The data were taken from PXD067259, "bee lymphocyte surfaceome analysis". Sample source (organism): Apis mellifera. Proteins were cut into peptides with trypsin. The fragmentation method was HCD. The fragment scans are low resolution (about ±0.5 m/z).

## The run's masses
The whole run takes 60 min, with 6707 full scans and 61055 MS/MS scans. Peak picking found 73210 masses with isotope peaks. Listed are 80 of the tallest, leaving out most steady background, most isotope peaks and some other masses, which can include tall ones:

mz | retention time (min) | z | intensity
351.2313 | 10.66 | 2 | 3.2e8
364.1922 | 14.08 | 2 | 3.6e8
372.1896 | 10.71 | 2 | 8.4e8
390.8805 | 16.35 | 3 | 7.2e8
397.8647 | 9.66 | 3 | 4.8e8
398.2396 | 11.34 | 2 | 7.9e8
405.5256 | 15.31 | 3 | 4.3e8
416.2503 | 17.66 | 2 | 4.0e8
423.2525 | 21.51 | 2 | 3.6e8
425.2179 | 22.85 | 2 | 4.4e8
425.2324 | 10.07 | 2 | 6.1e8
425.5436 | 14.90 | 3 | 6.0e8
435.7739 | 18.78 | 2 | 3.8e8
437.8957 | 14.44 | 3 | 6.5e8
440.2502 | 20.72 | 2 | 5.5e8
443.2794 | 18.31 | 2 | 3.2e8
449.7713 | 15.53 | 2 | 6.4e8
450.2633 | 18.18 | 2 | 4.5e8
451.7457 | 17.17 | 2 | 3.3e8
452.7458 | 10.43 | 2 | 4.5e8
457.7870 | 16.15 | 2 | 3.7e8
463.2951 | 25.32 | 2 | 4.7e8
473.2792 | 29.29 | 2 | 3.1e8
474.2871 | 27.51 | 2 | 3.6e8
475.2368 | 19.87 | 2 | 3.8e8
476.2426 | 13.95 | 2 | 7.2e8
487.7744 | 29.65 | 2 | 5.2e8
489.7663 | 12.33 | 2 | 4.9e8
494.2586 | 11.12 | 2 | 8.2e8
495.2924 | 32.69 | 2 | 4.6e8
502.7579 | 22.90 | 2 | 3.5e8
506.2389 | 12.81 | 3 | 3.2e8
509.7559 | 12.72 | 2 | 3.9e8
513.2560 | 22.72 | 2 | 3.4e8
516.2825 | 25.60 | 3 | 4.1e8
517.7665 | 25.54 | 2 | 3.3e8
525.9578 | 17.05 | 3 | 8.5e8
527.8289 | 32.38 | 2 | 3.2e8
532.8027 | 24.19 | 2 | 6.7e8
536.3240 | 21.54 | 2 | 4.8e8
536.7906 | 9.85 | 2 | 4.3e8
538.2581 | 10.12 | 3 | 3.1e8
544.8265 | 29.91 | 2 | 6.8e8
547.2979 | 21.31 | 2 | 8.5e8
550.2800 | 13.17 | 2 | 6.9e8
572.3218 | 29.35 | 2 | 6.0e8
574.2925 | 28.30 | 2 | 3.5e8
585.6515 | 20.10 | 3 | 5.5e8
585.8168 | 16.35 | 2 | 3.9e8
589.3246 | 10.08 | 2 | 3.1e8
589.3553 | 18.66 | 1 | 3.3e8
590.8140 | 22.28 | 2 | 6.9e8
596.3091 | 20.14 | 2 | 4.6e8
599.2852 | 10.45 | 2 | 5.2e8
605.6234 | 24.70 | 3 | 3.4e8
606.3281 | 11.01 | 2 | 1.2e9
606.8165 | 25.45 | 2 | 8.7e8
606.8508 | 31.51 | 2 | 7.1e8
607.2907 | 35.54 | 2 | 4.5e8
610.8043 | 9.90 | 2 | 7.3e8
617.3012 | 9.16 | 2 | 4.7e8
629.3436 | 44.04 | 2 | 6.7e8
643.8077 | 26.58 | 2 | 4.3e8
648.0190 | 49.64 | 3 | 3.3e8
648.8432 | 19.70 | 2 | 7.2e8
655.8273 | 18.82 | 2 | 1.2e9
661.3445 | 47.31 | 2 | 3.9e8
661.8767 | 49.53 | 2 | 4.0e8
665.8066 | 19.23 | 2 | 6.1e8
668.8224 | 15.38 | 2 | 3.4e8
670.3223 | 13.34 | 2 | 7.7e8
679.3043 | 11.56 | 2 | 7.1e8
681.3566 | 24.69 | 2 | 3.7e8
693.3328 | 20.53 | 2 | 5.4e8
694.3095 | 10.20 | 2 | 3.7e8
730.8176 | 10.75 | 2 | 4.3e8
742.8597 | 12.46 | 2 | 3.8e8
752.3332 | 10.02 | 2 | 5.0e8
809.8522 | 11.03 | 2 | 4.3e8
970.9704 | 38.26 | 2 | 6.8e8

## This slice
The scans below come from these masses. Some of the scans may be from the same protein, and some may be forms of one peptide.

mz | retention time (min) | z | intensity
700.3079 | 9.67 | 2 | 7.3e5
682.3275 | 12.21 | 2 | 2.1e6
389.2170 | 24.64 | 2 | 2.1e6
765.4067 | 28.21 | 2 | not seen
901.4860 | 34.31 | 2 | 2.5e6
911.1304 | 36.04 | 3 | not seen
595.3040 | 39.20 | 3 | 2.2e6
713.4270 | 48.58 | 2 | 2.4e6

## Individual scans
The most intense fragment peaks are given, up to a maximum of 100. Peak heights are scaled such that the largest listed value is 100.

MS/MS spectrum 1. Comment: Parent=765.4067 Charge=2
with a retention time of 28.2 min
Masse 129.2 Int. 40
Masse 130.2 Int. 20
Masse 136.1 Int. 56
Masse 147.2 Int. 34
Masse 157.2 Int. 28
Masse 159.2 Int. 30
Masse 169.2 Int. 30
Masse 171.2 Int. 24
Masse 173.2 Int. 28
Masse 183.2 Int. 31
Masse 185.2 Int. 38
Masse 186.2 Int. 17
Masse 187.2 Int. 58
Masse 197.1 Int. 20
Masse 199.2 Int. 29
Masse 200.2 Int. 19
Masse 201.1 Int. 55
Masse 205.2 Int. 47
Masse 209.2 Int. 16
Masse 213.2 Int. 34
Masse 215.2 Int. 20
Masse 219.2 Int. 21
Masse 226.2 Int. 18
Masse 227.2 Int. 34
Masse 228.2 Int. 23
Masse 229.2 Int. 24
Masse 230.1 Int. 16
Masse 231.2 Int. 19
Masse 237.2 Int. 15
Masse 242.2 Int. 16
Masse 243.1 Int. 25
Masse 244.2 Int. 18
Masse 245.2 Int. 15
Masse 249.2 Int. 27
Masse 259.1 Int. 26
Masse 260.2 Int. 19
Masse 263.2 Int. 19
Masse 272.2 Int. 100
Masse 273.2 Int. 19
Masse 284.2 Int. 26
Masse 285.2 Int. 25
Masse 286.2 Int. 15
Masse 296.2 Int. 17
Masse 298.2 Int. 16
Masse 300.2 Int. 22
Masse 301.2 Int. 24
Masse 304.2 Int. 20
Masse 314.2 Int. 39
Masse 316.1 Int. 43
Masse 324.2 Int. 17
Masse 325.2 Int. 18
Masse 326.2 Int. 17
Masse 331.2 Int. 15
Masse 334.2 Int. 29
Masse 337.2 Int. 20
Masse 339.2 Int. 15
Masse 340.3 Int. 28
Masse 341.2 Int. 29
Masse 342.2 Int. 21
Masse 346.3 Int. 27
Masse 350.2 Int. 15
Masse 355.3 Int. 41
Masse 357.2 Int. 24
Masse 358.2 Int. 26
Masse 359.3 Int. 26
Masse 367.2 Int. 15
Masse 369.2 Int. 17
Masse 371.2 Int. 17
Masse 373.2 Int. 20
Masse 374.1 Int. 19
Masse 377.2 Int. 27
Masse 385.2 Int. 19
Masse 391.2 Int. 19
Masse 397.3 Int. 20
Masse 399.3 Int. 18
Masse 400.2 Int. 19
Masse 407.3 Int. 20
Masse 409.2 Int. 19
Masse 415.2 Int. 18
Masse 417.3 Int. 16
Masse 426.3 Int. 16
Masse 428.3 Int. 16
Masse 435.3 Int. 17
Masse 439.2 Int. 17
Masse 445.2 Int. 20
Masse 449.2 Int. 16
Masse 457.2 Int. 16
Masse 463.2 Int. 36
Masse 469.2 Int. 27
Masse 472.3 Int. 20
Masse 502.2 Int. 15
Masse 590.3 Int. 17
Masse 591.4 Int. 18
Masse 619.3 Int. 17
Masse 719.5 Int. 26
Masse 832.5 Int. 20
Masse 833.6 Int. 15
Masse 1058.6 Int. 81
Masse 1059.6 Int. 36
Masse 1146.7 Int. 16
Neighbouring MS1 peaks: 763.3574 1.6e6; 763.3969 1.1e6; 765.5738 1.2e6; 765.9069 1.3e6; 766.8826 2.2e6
Fragment assignments: {"129.2": "a2", "147.2": "y1", "157.2": "b2", "242.2": "y2-H2O", "272.2": "b3", "357.2": "a4", "367.2": "b4-H2O", "385.2": "b4", "472.3": "b5", "590.3": "y5", "719.5": "y6", "832.5": "y7", "1058.6": "y9", "1059.6": "y9 13C"}
Match: VGDLSPEIETQTLK - 99%
From: Nucleolysin TIAR (411890, A0A7M7R8L1)

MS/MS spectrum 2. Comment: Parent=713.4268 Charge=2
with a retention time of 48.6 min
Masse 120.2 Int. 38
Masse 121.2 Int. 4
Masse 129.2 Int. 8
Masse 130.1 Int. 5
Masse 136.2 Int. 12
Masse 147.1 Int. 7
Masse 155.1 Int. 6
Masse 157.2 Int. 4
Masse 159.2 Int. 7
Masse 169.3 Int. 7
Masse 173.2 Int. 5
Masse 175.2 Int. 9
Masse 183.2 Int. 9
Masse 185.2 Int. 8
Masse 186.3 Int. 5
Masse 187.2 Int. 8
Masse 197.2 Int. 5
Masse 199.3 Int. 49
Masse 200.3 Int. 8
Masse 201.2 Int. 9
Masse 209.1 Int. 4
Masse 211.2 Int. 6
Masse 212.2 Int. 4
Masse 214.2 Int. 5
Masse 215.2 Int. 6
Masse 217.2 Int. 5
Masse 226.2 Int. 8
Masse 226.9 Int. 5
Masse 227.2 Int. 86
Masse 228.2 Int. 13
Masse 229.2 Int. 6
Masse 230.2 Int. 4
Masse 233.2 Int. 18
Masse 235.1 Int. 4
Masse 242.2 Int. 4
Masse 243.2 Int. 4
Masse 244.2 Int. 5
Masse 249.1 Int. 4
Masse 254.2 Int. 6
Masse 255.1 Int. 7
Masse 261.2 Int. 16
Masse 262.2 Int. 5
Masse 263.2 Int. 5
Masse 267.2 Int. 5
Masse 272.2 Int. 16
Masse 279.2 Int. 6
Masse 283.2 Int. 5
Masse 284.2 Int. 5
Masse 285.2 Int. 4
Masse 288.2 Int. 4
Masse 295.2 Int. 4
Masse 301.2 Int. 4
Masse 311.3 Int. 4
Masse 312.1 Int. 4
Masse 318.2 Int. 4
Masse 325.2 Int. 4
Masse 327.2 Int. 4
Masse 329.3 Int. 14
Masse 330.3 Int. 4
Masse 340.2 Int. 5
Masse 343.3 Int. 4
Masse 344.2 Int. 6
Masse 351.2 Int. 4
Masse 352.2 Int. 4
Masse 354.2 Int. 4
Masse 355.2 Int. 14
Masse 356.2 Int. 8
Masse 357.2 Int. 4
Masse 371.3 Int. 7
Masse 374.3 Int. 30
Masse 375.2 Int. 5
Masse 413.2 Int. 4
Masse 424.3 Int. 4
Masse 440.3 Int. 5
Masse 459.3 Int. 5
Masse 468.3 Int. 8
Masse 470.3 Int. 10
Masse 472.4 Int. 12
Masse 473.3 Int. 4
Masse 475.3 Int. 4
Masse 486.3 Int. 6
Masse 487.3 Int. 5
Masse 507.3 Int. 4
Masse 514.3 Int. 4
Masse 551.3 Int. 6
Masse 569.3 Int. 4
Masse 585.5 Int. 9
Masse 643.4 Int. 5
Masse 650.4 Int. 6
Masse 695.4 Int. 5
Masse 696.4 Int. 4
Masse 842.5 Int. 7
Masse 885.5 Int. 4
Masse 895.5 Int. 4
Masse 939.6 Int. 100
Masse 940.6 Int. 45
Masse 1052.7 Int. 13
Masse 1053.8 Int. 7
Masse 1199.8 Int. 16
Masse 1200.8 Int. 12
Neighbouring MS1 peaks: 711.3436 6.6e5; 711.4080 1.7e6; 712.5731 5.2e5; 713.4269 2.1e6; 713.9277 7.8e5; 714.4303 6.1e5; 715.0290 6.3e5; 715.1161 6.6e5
Fragment assignments: {"120.2": "imm F", "157.2": "y1-H2O", "175.2": "y1", "199.3": "a2", "209.1": "b2-H2O", "227.2": "b2", "254.2": "y2-H2O", "272.2": "y2", "371.3": "y3", "374.3": "b3", "375.2": "b3 13C", "459.3": "a4", "470.3": "y8++ or b4-NH3", "472.4": "y4", "473.3": "y4 13C", "585.5": "y5", "842.5": "y7", "939.6": "y8", "940.6": "y8 13C", "1052.7": "y9", "1053.8": "y9 13C", "1199.8": "y10", "1200.8": "y10 13C"}
Match: ILFLPEQITVPR - 99%
From: Retinoblastoma-like protein 1 isoform X1 (411627, A0A7M7TFD3)

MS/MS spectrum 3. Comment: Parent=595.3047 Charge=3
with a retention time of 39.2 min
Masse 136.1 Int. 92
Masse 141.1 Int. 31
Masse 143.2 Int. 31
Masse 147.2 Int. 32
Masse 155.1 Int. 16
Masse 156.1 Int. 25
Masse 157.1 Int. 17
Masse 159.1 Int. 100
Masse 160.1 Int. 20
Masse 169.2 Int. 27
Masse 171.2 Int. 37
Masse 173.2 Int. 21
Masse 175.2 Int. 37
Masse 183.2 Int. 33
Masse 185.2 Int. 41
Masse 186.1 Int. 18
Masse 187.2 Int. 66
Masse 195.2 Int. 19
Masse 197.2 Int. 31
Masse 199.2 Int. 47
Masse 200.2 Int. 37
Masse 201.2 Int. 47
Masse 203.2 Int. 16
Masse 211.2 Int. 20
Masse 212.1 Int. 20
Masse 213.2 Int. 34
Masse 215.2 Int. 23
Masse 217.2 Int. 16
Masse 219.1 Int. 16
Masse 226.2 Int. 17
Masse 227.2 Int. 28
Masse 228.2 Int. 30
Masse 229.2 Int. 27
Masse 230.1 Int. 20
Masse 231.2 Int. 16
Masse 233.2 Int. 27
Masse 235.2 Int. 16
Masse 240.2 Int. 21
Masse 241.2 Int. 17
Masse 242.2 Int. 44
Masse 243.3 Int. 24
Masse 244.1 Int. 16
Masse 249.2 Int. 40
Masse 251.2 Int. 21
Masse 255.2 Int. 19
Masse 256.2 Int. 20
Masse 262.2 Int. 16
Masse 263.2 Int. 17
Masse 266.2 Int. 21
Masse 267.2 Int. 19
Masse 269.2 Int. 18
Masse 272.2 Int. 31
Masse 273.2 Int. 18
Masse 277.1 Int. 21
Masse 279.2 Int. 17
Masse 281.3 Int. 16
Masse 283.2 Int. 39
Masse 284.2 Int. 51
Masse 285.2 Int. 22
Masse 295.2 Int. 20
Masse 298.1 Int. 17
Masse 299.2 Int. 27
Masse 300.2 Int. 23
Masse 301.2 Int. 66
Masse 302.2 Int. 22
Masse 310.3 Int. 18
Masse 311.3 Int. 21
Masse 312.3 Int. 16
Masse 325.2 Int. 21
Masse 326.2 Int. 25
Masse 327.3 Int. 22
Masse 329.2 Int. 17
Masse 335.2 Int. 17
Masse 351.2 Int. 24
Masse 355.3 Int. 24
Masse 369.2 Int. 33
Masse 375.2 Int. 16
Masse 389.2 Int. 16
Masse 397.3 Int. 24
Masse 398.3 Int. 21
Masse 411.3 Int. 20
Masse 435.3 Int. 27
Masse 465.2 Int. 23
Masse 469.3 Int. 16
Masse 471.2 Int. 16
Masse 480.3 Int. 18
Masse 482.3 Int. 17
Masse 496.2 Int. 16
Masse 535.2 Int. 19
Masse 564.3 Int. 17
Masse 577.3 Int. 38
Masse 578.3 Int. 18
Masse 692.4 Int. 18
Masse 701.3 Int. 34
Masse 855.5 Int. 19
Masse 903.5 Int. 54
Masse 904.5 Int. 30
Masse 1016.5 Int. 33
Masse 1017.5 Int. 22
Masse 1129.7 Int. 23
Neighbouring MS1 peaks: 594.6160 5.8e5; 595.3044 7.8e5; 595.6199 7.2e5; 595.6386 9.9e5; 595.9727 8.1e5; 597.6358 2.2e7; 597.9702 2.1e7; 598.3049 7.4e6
Fragment assignments: {"136.1": "imm Y", "159.1": "a2", "175.2": "y1", "187.2": "b2", "255.2": "y2-NH3", "272.2": "y2", "301.2": "b3", "397.3": "b4-NH3", "435.3": "y3", "564.3": "y4", "701.3": "y5", "903.5": "y7", "904.5": "y7 13C", "1016.5": "y8", "1017.5": "y8 13C"}
Match: ADNLAAVLISDHEYPR - 99%
From: Synaptobrevin homolog YKT6 (552555, A0A7M7TG30)

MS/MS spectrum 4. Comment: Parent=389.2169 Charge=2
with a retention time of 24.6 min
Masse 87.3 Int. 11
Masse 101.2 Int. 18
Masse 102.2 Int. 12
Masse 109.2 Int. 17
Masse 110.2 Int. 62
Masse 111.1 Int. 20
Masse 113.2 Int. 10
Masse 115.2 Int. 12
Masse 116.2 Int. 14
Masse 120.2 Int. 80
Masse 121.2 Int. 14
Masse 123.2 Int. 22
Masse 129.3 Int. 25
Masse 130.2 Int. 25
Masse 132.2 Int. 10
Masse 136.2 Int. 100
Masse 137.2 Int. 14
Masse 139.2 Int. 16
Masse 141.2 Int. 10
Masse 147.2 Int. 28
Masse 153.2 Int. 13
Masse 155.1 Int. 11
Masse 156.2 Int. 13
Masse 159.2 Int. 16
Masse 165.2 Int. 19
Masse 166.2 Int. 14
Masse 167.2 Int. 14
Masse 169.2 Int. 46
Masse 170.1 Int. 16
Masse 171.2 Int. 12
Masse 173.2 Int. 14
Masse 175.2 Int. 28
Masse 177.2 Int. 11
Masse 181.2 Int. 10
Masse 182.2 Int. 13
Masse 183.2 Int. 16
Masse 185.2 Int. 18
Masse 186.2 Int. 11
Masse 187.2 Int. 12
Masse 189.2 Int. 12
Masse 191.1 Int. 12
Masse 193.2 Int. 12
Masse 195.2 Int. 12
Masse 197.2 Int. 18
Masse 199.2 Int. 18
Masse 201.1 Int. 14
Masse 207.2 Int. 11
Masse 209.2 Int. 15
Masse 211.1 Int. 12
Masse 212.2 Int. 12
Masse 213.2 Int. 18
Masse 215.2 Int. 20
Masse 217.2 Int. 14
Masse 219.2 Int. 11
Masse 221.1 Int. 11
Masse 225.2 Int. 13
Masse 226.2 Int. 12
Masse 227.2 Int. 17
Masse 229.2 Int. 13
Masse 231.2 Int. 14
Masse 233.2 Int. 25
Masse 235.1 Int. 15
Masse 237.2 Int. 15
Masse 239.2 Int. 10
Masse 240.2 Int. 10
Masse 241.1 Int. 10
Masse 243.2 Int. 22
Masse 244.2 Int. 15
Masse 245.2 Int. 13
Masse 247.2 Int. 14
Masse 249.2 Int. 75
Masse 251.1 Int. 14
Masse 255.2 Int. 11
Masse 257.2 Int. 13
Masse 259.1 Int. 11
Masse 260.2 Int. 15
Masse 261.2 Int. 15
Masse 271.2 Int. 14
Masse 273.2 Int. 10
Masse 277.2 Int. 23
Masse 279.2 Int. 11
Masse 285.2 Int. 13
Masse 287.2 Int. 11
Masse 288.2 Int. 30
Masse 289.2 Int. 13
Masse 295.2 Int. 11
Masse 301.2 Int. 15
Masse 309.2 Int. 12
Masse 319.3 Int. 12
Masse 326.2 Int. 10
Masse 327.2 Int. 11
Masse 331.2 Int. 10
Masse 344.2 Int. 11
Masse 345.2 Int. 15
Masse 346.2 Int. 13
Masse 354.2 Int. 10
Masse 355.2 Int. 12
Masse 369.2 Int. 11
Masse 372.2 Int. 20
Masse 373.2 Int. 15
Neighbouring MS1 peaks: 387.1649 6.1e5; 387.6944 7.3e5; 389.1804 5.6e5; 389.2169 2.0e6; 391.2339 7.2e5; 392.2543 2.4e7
Fragment assignments: no ion series assigned
Match: no confident match

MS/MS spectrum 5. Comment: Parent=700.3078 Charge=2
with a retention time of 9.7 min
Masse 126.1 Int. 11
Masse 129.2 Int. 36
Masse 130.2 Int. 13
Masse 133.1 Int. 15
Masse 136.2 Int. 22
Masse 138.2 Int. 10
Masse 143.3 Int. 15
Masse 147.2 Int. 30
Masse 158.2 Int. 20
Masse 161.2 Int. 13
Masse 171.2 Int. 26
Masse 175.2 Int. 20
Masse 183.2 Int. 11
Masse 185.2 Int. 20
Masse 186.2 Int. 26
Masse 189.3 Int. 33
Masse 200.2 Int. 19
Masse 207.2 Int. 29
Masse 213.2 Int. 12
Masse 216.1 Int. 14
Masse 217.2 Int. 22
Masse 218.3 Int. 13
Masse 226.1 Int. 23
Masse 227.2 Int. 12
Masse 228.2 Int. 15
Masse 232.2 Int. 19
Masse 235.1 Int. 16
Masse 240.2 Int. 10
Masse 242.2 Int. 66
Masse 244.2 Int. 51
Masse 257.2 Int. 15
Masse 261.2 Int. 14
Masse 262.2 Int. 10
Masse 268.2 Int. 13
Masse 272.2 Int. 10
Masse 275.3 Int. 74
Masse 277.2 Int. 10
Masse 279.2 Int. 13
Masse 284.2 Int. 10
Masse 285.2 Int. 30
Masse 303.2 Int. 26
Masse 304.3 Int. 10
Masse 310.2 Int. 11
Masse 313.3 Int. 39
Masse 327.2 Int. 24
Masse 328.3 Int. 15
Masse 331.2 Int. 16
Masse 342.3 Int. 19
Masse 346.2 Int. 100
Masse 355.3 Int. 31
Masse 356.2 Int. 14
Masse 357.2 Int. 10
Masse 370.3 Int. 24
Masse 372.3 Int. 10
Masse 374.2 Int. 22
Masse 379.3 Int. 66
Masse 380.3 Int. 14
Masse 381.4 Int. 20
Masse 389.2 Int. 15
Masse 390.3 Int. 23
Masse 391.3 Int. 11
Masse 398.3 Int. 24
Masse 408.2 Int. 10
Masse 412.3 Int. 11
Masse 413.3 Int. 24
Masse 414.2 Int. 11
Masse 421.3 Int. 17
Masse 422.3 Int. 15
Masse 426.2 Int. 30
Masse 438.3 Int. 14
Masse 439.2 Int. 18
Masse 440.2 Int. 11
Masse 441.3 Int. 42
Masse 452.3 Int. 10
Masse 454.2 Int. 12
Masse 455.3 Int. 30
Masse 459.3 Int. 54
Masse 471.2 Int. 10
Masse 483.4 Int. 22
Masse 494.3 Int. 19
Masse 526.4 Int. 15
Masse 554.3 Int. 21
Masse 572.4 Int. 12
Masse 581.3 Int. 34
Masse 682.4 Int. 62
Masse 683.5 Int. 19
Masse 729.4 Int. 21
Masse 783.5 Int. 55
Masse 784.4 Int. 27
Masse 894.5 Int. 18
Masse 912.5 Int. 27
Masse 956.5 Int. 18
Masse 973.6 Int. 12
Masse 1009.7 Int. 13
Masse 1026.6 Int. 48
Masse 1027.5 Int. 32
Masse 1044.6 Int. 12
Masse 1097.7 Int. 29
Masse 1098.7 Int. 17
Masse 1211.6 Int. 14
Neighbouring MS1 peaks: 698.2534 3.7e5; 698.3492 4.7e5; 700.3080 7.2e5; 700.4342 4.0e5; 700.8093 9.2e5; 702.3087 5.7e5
Fragment assignments: {"158.2": "y1-NH3", "161.2": "a2", "171.2": "b2-H2O", "175.2": "y1", "189.3": "b2", "232.2": "y2", "275.3": "a3", "285.2": "b3-H2O", "303.2": "b3", "346.2": "a4", "374.2": "b4", "379.3": "y3", "380.3": "y3 13C", "471.2": "b5-NH3", "494.3": "y4", "581.3": "y5", "682.4": "y6", "683.5": "y6 13C", "783.5": "y7", "784.4": "y7 13C", "894.5": "y8-H2O", "912.5": "y8", "1026.6": "y9", "1027.5": "y9 13C", "1097.7": "y10", "1098.7": "y10 13C", "1211.6": "y11"}
Match: STNANETTSDFGR - 99%
From: Retinoblastoma-like protein 1 isoform X1 (411627, A0A7M7TFD3)

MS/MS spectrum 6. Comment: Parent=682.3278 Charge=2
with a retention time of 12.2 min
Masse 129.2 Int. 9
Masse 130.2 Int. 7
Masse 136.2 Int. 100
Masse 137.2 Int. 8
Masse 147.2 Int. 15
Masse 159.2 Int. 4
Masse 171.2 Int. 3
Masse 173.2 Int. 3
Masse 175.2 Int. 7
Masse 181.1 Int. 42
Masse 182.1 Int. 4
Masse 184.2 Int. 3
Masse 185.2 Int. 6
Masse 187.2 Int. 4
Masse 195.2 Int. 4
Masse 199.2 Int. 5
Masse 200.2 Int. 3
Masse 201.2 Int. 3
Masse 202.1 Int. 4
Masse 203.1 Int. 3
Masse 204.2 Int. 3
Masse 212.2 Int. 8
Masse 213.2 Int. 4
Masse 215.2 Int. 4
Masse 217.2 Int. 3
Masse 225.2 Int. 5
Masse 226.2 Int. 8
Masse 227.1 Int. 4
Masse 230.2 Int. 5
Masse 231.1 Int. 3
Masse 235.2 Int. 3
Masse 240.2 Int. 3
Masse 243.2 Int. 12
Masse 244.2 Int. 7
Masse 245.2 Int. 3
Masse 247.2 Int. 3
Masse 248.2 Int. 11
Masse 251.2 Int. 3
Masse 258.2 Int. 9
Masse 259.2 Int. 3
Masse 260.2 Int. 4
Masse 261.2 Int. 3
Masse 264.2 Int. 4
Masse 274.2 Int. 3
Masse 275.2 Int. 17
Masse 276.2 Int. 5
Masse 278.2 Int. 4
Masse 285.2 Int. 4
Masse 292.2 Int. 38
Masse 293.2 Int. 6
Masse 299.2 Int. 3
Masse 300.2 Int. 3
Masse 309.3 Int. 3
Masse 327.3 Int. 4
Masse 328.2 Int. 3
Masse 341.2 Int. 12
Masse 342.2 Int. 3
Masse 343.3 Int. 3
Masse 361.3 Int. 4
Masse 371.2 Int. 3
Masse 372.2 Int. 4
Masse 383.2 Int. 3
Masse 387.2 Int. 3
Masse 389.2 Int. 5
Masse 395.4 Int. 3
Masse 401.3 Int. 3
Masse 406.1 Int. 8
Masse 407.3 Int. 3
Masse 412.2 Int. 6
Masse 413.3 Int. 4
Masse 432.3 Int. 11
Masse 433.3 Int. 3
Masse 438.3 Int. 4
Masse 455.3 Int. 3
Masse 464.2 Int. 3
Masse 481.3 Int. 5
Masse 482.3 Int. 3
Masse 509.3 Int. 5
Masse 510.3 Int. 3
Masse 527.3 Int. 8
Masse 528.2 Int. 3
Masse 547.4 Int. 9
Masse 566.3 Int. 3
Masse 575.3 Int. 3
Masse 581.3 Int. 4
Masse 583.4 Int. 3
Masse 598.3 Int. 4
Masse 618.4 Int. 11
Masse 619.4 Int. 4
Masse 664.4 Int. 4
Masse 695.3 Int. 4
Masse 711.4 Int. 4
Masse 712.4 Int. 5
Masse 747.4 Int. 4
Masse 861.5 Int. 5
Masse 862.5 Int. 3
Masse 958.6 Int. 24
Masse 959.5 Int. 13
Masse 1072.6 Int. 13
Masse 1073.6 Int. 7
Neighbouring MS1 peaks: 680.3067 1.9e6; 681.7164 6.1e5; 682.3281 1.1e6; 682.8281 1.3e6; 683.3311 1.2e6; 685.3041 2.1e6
Fragment assignments: {"129.2": "y1-H2O", "147.2": "y1", "230.2": "y2-H2O", "248.2": "y2", "264.2": "a2", "274.2": "b2-H2O", "275.2": "b2-NH3", "292.2": "b2", "343.3": "y3-H2O", "361.3": "y3", "389.2": "b3-NH3", "406.1": "b3", "432.3": "y4", "433.3": "y4 13C", "547.4": "y5", "618.4": "y6", "619.4": "y6 13C", "747.4": "y7", "861.5": "y8", "862.5": "y8 13C", "958.6": "y9", "959.5": "y9 13C", "1072.6": "y10", "1073.6": "y10 13C"}
Match: YQNPNEADALTK - 99%
From: Synaptobrevin homolog YKT6 (552555, A0A7M7TG30)

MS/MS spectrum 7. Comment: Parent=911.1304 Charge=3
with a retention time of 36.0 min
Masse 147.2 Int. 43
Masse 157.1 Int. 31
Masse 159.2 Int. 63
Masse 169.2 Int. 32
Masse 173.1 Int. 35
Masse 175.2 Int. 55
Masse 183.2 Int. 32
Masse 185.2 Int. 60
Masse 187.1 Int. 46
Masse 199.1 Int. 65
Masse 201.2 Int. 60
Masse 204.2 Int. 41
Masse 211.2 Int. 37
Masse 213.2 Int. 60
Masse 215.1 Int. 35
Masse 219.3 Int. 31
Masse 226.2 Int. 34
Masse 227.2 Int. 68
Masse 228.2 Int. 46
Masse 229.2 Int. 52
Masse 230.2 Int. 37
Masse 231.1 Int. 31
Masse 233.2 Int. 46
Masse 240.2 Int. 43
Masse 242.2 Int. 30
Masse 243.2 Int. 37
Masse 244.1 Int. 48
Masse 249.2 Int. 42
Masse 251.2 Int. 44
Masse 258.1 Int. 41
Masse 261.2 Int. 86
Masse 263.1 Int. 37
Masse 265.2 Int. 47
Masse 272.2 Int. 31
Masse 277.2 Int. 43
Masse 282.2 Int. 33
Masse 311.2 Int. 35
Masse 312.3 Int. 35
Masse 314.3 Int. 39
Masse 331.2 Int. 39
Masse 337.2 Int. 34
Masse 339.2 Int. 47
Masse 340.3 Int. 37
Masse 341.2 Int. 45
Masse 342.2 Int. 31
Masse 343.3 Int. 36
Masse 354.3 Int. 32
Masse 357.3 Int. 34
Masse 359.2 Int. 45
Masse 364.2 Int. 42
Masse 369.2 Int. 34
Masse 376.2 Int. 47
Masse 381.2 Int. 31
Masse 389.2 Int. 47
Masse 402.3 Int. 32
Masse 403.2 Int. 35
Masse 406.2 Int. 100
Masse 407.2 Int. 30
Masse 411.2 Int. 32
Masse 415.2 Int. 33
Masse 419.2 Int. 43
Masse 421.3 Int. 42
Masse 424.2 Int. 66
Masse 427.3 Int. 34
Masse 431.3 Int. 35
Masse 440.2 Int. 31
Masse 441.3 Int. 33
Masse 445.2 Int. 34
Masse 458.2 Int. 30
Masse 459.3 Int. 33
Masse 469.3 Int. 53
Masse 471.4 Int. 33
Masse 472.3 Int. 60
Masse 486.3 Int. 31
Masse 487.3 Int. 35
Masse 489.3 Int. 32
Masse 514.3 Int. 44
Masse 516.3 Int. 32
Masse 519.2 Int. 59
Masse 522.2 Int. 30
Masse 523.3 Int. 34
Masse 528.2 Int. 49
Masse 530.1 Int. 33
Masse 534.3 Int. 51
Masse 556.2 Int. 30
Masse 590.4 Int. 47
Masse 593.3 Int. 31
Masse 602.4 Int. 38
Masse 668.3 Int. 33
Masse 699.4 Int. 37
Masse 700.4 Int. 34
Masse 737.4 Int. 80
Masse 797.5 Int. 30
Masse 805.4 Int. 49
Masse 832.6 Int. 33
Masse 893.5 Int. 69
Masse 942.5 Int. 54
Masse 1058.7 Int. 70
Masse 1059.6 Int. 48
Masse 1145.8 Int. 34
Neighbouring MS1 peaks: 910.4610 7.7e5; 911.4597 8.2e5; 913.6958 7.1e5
Relative to scan 1, the neutral mass is about 1201.57 Da heavier. Recurring here: scan 1's y1, y5, y7 and y9.
Fragment assignments: {"147.2": "y1", "201.2": "a2", "229.2": "b2", "489.3": "y4", "590.4": "y5", "668.3": "b6", "737.4": "b13++", "805.4": "b7", "832.6": "y7", "942.5": "b8", "1058.7": "y9", "1059.6": "y9 13C", "1145.8": "y10"}
Match: LDTSNHHHIFVGDLSPEIETQTLK - 90%
From: Nucleolysin TIAR (411890, A0A7M7R8L1)

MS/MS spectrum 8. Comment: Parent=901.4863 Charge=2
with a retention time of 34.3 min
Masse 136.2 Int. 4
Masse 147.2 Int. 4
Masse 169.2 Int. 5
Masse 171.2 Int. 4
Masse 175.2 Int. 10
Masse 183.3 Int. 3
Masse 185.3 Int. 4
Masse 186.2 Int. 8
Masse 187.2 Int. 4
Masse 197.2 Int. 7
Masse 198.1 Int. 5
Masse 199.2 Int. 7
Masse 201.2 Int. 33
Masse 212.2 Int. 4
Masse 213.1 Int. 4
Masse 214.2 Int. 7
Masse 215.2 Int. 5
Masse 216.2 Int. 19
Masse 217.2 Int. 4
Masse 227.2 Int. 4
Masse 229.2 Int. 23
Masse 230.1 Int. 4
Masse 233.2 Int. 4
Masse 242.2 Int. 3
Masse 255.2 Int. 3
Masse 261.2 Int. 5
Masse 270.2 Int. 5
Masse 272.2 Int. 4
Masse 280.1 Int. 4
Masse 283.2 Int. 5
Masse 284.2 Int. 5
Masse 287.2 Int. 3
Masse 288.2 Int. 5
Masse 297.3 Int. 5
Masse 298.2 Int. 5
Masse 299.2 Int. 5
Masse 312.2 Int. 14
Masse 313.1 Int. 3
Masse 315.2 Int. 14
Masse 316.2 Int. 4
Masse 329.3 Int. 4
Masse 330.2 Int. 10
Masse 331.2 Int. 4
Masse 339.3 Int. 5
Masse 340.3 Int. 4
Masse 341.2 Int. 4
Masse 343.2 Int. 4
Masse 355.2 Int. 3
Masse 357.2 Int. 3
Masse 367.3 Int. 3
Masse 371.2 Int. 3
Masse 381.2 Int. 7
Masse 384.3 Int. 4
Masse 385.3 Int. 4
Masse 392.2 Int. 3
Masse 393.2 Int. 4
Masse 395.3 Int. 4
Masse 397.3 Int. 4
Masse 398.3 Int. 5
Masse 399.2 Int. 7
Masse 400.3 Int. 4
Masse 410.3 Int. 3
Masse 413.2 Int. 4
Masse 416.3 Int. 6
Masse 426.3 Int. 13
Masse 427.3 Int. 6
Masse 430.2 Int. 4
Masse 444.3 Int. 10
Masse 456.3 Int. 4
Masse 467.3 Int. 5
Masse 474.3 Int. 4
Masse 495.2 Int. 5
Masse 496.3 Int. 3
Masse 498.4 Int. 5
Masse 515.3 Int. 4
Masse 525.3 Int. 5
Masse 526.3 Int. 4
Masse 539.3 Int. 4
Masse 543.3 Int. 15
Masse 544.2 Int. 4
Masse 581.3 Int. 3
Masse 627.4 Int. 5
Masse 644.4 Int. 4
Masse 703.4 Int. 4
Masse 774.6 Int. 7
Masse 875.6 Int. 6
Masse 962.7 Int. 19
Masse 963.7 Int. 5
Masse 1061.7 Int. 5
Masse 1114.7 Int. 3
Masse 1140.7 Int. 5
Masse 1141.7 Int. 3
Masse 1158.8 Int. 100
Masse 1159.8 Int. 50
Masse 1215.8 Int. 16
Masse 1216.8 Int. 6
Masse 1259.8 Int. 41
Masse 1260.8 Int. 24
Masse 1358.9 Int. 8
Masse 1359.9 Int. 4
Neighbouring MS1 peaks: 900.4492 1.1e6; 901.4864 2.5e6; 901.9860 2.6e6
Fragment assignments: {"175.2": "y1", "201.2": "a2", "229.2": "b2", "288.2": "y2", "312.2": "b3-H2O", "330.2": "b3", "416.3": "a4", "426.3": "b4-H2O", "444.3": "b4", "474.3": "y4", "515.3": "a5", "525.3": "b5-H2O", "543.3": "b5", "544.2": "b5 13C", "627.4": "b6-NH3", "644.4": "b6", "703.4": "y6", "774.6": "y7", "875.6": "y8", "962.7": "y9", "963.7": "y9 13C", "1061.7": "y10", "1140.7": "y11-H2O", "1158.8": "y11", "1159.8": "y11 13C", "1259.8": "y12", "1260.8": "y12 13C", "1358.9": "y13", "1359.9": "y13 13C"}
Match: DITNVTPVSTATQSVIR - 99%
From: Retinoblastoma-like protein 1 isoform X1 (411627, A0A7M7TFD3)

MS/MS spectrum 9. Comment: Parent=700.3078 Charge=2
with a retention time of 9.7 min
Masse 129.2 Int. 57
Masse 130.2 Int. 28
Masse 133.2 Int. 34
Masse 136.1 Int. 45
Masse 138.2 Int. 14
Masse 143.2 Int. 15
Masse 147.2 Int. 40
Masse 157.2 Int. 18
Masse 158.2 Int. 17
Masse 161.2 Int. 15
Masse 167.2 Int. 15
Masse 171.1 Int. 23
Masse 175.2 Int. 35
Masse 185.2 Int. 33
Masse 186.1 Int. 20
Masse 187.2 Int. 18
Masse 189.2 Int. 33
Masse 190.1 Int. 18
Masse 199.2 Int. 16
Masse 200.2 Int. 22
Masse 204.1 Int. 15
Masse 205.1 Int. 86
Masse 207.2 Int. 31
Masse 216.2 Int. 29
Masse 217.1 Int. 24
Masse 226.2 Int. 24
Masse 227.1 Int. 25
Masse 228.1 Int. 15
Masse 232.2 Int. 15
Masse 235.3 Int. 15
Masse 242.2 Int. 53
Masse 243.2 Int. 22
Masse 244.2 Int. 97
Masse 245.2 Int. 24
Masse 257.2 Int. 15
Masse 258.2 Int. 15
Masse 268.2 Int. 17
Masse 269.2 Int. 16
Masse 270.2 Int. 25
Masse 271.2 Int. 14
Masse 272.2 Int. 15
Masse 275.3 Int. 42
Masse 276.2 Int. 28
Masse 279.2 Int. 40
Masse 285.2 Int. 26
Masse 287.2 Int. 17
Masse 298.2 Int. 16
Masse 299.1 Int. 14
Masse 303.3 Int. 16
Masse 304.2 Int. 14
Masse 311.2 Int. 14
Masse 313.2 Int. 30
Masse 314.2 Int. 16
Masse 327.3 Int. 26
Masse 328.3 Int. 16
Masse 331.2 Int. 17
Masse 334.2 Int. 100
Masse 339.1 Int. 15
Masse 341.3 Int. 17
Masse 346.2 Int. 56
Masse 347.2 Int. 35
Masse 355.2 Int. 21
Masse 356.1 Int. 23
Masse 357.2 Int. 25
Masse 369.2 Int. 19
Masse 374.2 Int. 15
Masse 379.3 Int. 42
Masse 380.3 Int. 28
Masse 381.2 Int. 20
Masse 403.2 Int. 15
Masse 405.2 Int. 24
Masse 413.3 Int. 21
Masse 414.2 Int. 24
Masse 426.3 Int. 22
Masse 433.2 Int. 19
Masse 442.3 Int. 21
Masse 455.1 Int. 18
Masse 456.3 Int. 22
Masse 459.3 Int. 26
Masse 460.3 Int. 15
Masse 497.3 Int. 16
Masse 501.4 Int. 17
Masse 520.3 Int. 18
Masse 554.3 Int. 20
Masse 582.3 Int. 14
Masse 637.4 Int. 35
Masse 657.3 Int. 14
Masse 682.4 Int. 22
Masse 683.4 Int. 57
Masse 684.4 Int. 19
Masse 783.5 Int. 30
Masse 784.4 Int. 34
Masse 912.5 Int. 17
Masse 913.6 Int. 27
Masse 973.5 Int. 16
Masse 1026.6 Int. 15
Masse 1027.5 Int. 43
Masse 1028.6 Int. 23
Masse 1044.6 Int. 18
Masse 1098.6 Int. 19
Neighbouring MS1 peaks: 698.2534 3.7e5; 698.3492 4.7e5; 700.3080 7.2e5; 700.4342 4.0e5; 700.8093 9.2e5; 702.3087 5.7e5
The same precursor as scan 5 and at about the same time. The peaks in common include that scan's b4, y1, y2, y3, y6, y7, y8 and y9.
Fragment assignments: {"157.2": "y1-H2O", "161.2": "a2", "171.1": "b2-H2O", "175.2": "y1", "189.2": "b2", "232.2": "y2", "275.3": "a3", "285.2": "b3-H2O", "303.3": "b3", "346.2": "a4", "356.1": "b4-H2O", "357.2": "b4-NH3", "374.2": "b4", "379.3": "y3", "682.4": "y6", "783.5": "y7", "912.5": "y8", "1026.6": "y9"}
Match: STNANETTSDFGR - 90%
From: Retinoblastoma-like protein 1 isoform X1 (411627, A0A7M7TFD3)

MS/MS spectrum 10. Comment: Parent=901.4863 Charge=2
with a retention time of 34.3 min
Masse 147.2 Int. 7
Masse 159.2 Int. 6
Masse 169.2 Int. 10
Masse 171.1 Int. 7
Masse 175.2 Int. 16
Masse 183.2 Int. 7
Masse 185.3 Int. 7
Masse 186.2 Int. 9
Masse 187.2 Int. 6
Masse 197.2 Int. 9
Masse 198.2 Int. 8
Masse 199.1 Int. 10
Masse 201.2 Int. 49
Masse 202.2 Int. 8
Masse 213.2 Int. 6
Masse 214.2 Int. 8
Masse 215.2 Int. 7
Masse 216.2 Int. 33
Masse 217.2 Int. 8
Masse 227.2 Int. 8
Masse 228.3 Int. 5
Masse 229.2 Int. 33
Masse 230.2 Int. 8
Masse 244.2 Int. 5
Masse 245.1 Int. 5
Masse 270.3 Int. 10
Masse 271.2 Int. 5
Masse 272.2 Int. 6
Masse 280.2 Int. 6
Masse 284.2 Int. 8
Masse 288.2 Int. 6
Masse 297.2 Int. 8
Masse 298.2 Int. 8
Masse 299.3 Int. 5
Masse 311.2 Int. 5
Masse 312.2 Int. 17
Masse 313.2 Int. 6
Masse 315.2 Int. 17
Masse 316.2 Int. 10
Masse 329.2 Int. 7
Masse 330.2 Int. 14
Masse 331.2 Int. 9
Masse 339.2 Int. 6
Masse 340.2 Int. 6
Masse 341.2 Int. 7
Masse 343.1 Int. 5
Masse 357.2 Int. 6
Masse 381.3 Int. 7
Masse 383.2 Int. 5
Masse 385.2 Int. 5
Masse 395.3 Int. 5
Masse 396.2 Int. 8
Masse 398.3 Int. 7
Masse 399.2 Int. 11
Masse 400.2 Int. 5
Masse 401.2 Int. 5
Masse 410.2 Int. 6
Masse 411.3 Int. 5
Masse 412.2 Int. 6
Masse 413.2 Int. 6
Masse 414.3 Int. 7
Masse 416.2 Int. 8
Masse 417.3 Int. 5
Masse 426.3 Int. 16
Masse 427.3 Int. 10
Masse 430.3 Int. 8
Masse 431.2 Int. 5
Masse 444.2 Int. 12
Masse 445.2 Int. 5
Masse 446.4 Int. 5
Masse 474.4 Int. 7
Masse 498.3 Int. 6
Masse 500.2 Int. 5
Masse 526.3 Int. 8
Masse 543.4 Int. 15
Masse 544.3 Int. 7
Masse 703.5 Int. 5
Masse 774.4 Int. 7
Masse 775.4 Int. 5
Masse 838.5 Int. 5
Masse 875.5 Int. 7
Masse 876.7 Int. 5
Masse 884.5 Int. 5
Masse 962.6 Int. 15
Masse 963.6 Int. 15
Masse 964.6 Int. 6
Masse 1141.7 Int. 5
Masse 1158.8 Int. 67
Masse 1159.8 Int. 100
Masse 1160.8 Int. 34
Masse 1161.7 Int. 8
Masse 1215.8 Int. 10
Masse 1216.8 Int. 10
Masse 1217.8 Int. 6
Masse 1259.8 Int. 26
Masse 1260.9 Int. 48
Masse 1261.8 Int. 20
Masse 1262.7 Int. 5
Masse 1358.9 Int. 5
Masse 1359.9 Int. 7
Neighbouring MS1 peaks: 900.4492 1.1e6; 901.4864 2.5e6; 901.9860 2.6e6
Same precursor as scan 8 and at about the same time. Recurring here: that scan's y4, y6, y7, y8, y9, y11, y12 and y13.
Fragment assignments: {"175.2": "y1", "201.2": "a2", "229.2": "b2", "270.3": "y2-H2O", "288.2": "y2", "312.2": "b3-H2O", "330.2": "b3", "426.3": "b4-H2O", "444.2": "b4", "474.4": "y4", "526.3": "b5-NH3", "543.4": "b5", "703.5": "y6", "774.4": "y7", "875.5": "y8", "876.7": "y8 13C", "962.6": "y9", "1141.7": "y11-NH3", "1158.8": "y11", "1259.8": "y12", "1358.9": "y13"}
Match: DITNVTPVSTATQSVIR - 99%
From: Retinoblastoma-like protein 1 isoform X1 (411627, A0A7M7TFD3)

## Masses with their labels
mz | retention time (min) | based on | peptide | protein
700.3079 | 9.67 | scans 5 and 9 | STNANETTSDFGR | Retinoblastoma-like protein 1 isoform X1 (A0A7M7TFD3)
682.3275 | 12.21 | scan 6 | YQNPNEADALTK | Synaptobrevin homolog YKT6 (A0A7M7TG30)
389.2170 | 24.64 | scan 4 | unassigned | -
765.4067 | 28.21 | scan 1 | VGDLSPEIETQTLK | Nucleolysin TIAR (A0A7M7R8L1)
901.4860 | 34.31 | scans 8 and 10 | DITNVTPVSTATQSVIR | Retinoblastoma-like protein 1 isoform X1 (A0A7M7TFD3)
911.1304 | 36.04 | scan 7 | LDTSNHHHIFVGDLSPEIETQTLK | Nucleolysin TIAR (A0A7M7R8L1)
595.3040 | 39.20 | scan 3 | ADNLAAVLISDHEYPR | Synaptobrevin homolog YKT6 (A0A7M7TG30)
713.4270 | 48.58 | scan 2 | ILFLPEQITVPR | Retinoblastoma-like protein 1 isoform X1 (A0A7M7TFD3)

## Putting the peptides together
- Scans 1 and 7: 2 peptides of Nucleolysin TIAR (411890, A0A7M7R8L1). These scans cover residues 90-113 of its 392 residues.
- Scans 2, 5, 8, 9 and 10: 3 peptides of Retinoblastoma-like protein 1 isoform X1 (411627, A0A7M7TFD3). These scans cover residues 410-426, 474-486 and 711-722 of its 1040 residues.
- Scans 3 and 6: 2 peptides of Synaptobrevin homolog YKT6 (552555, A0A7M7TG30). These scans cover residues 73-88 and 131-142 of its 200 residues.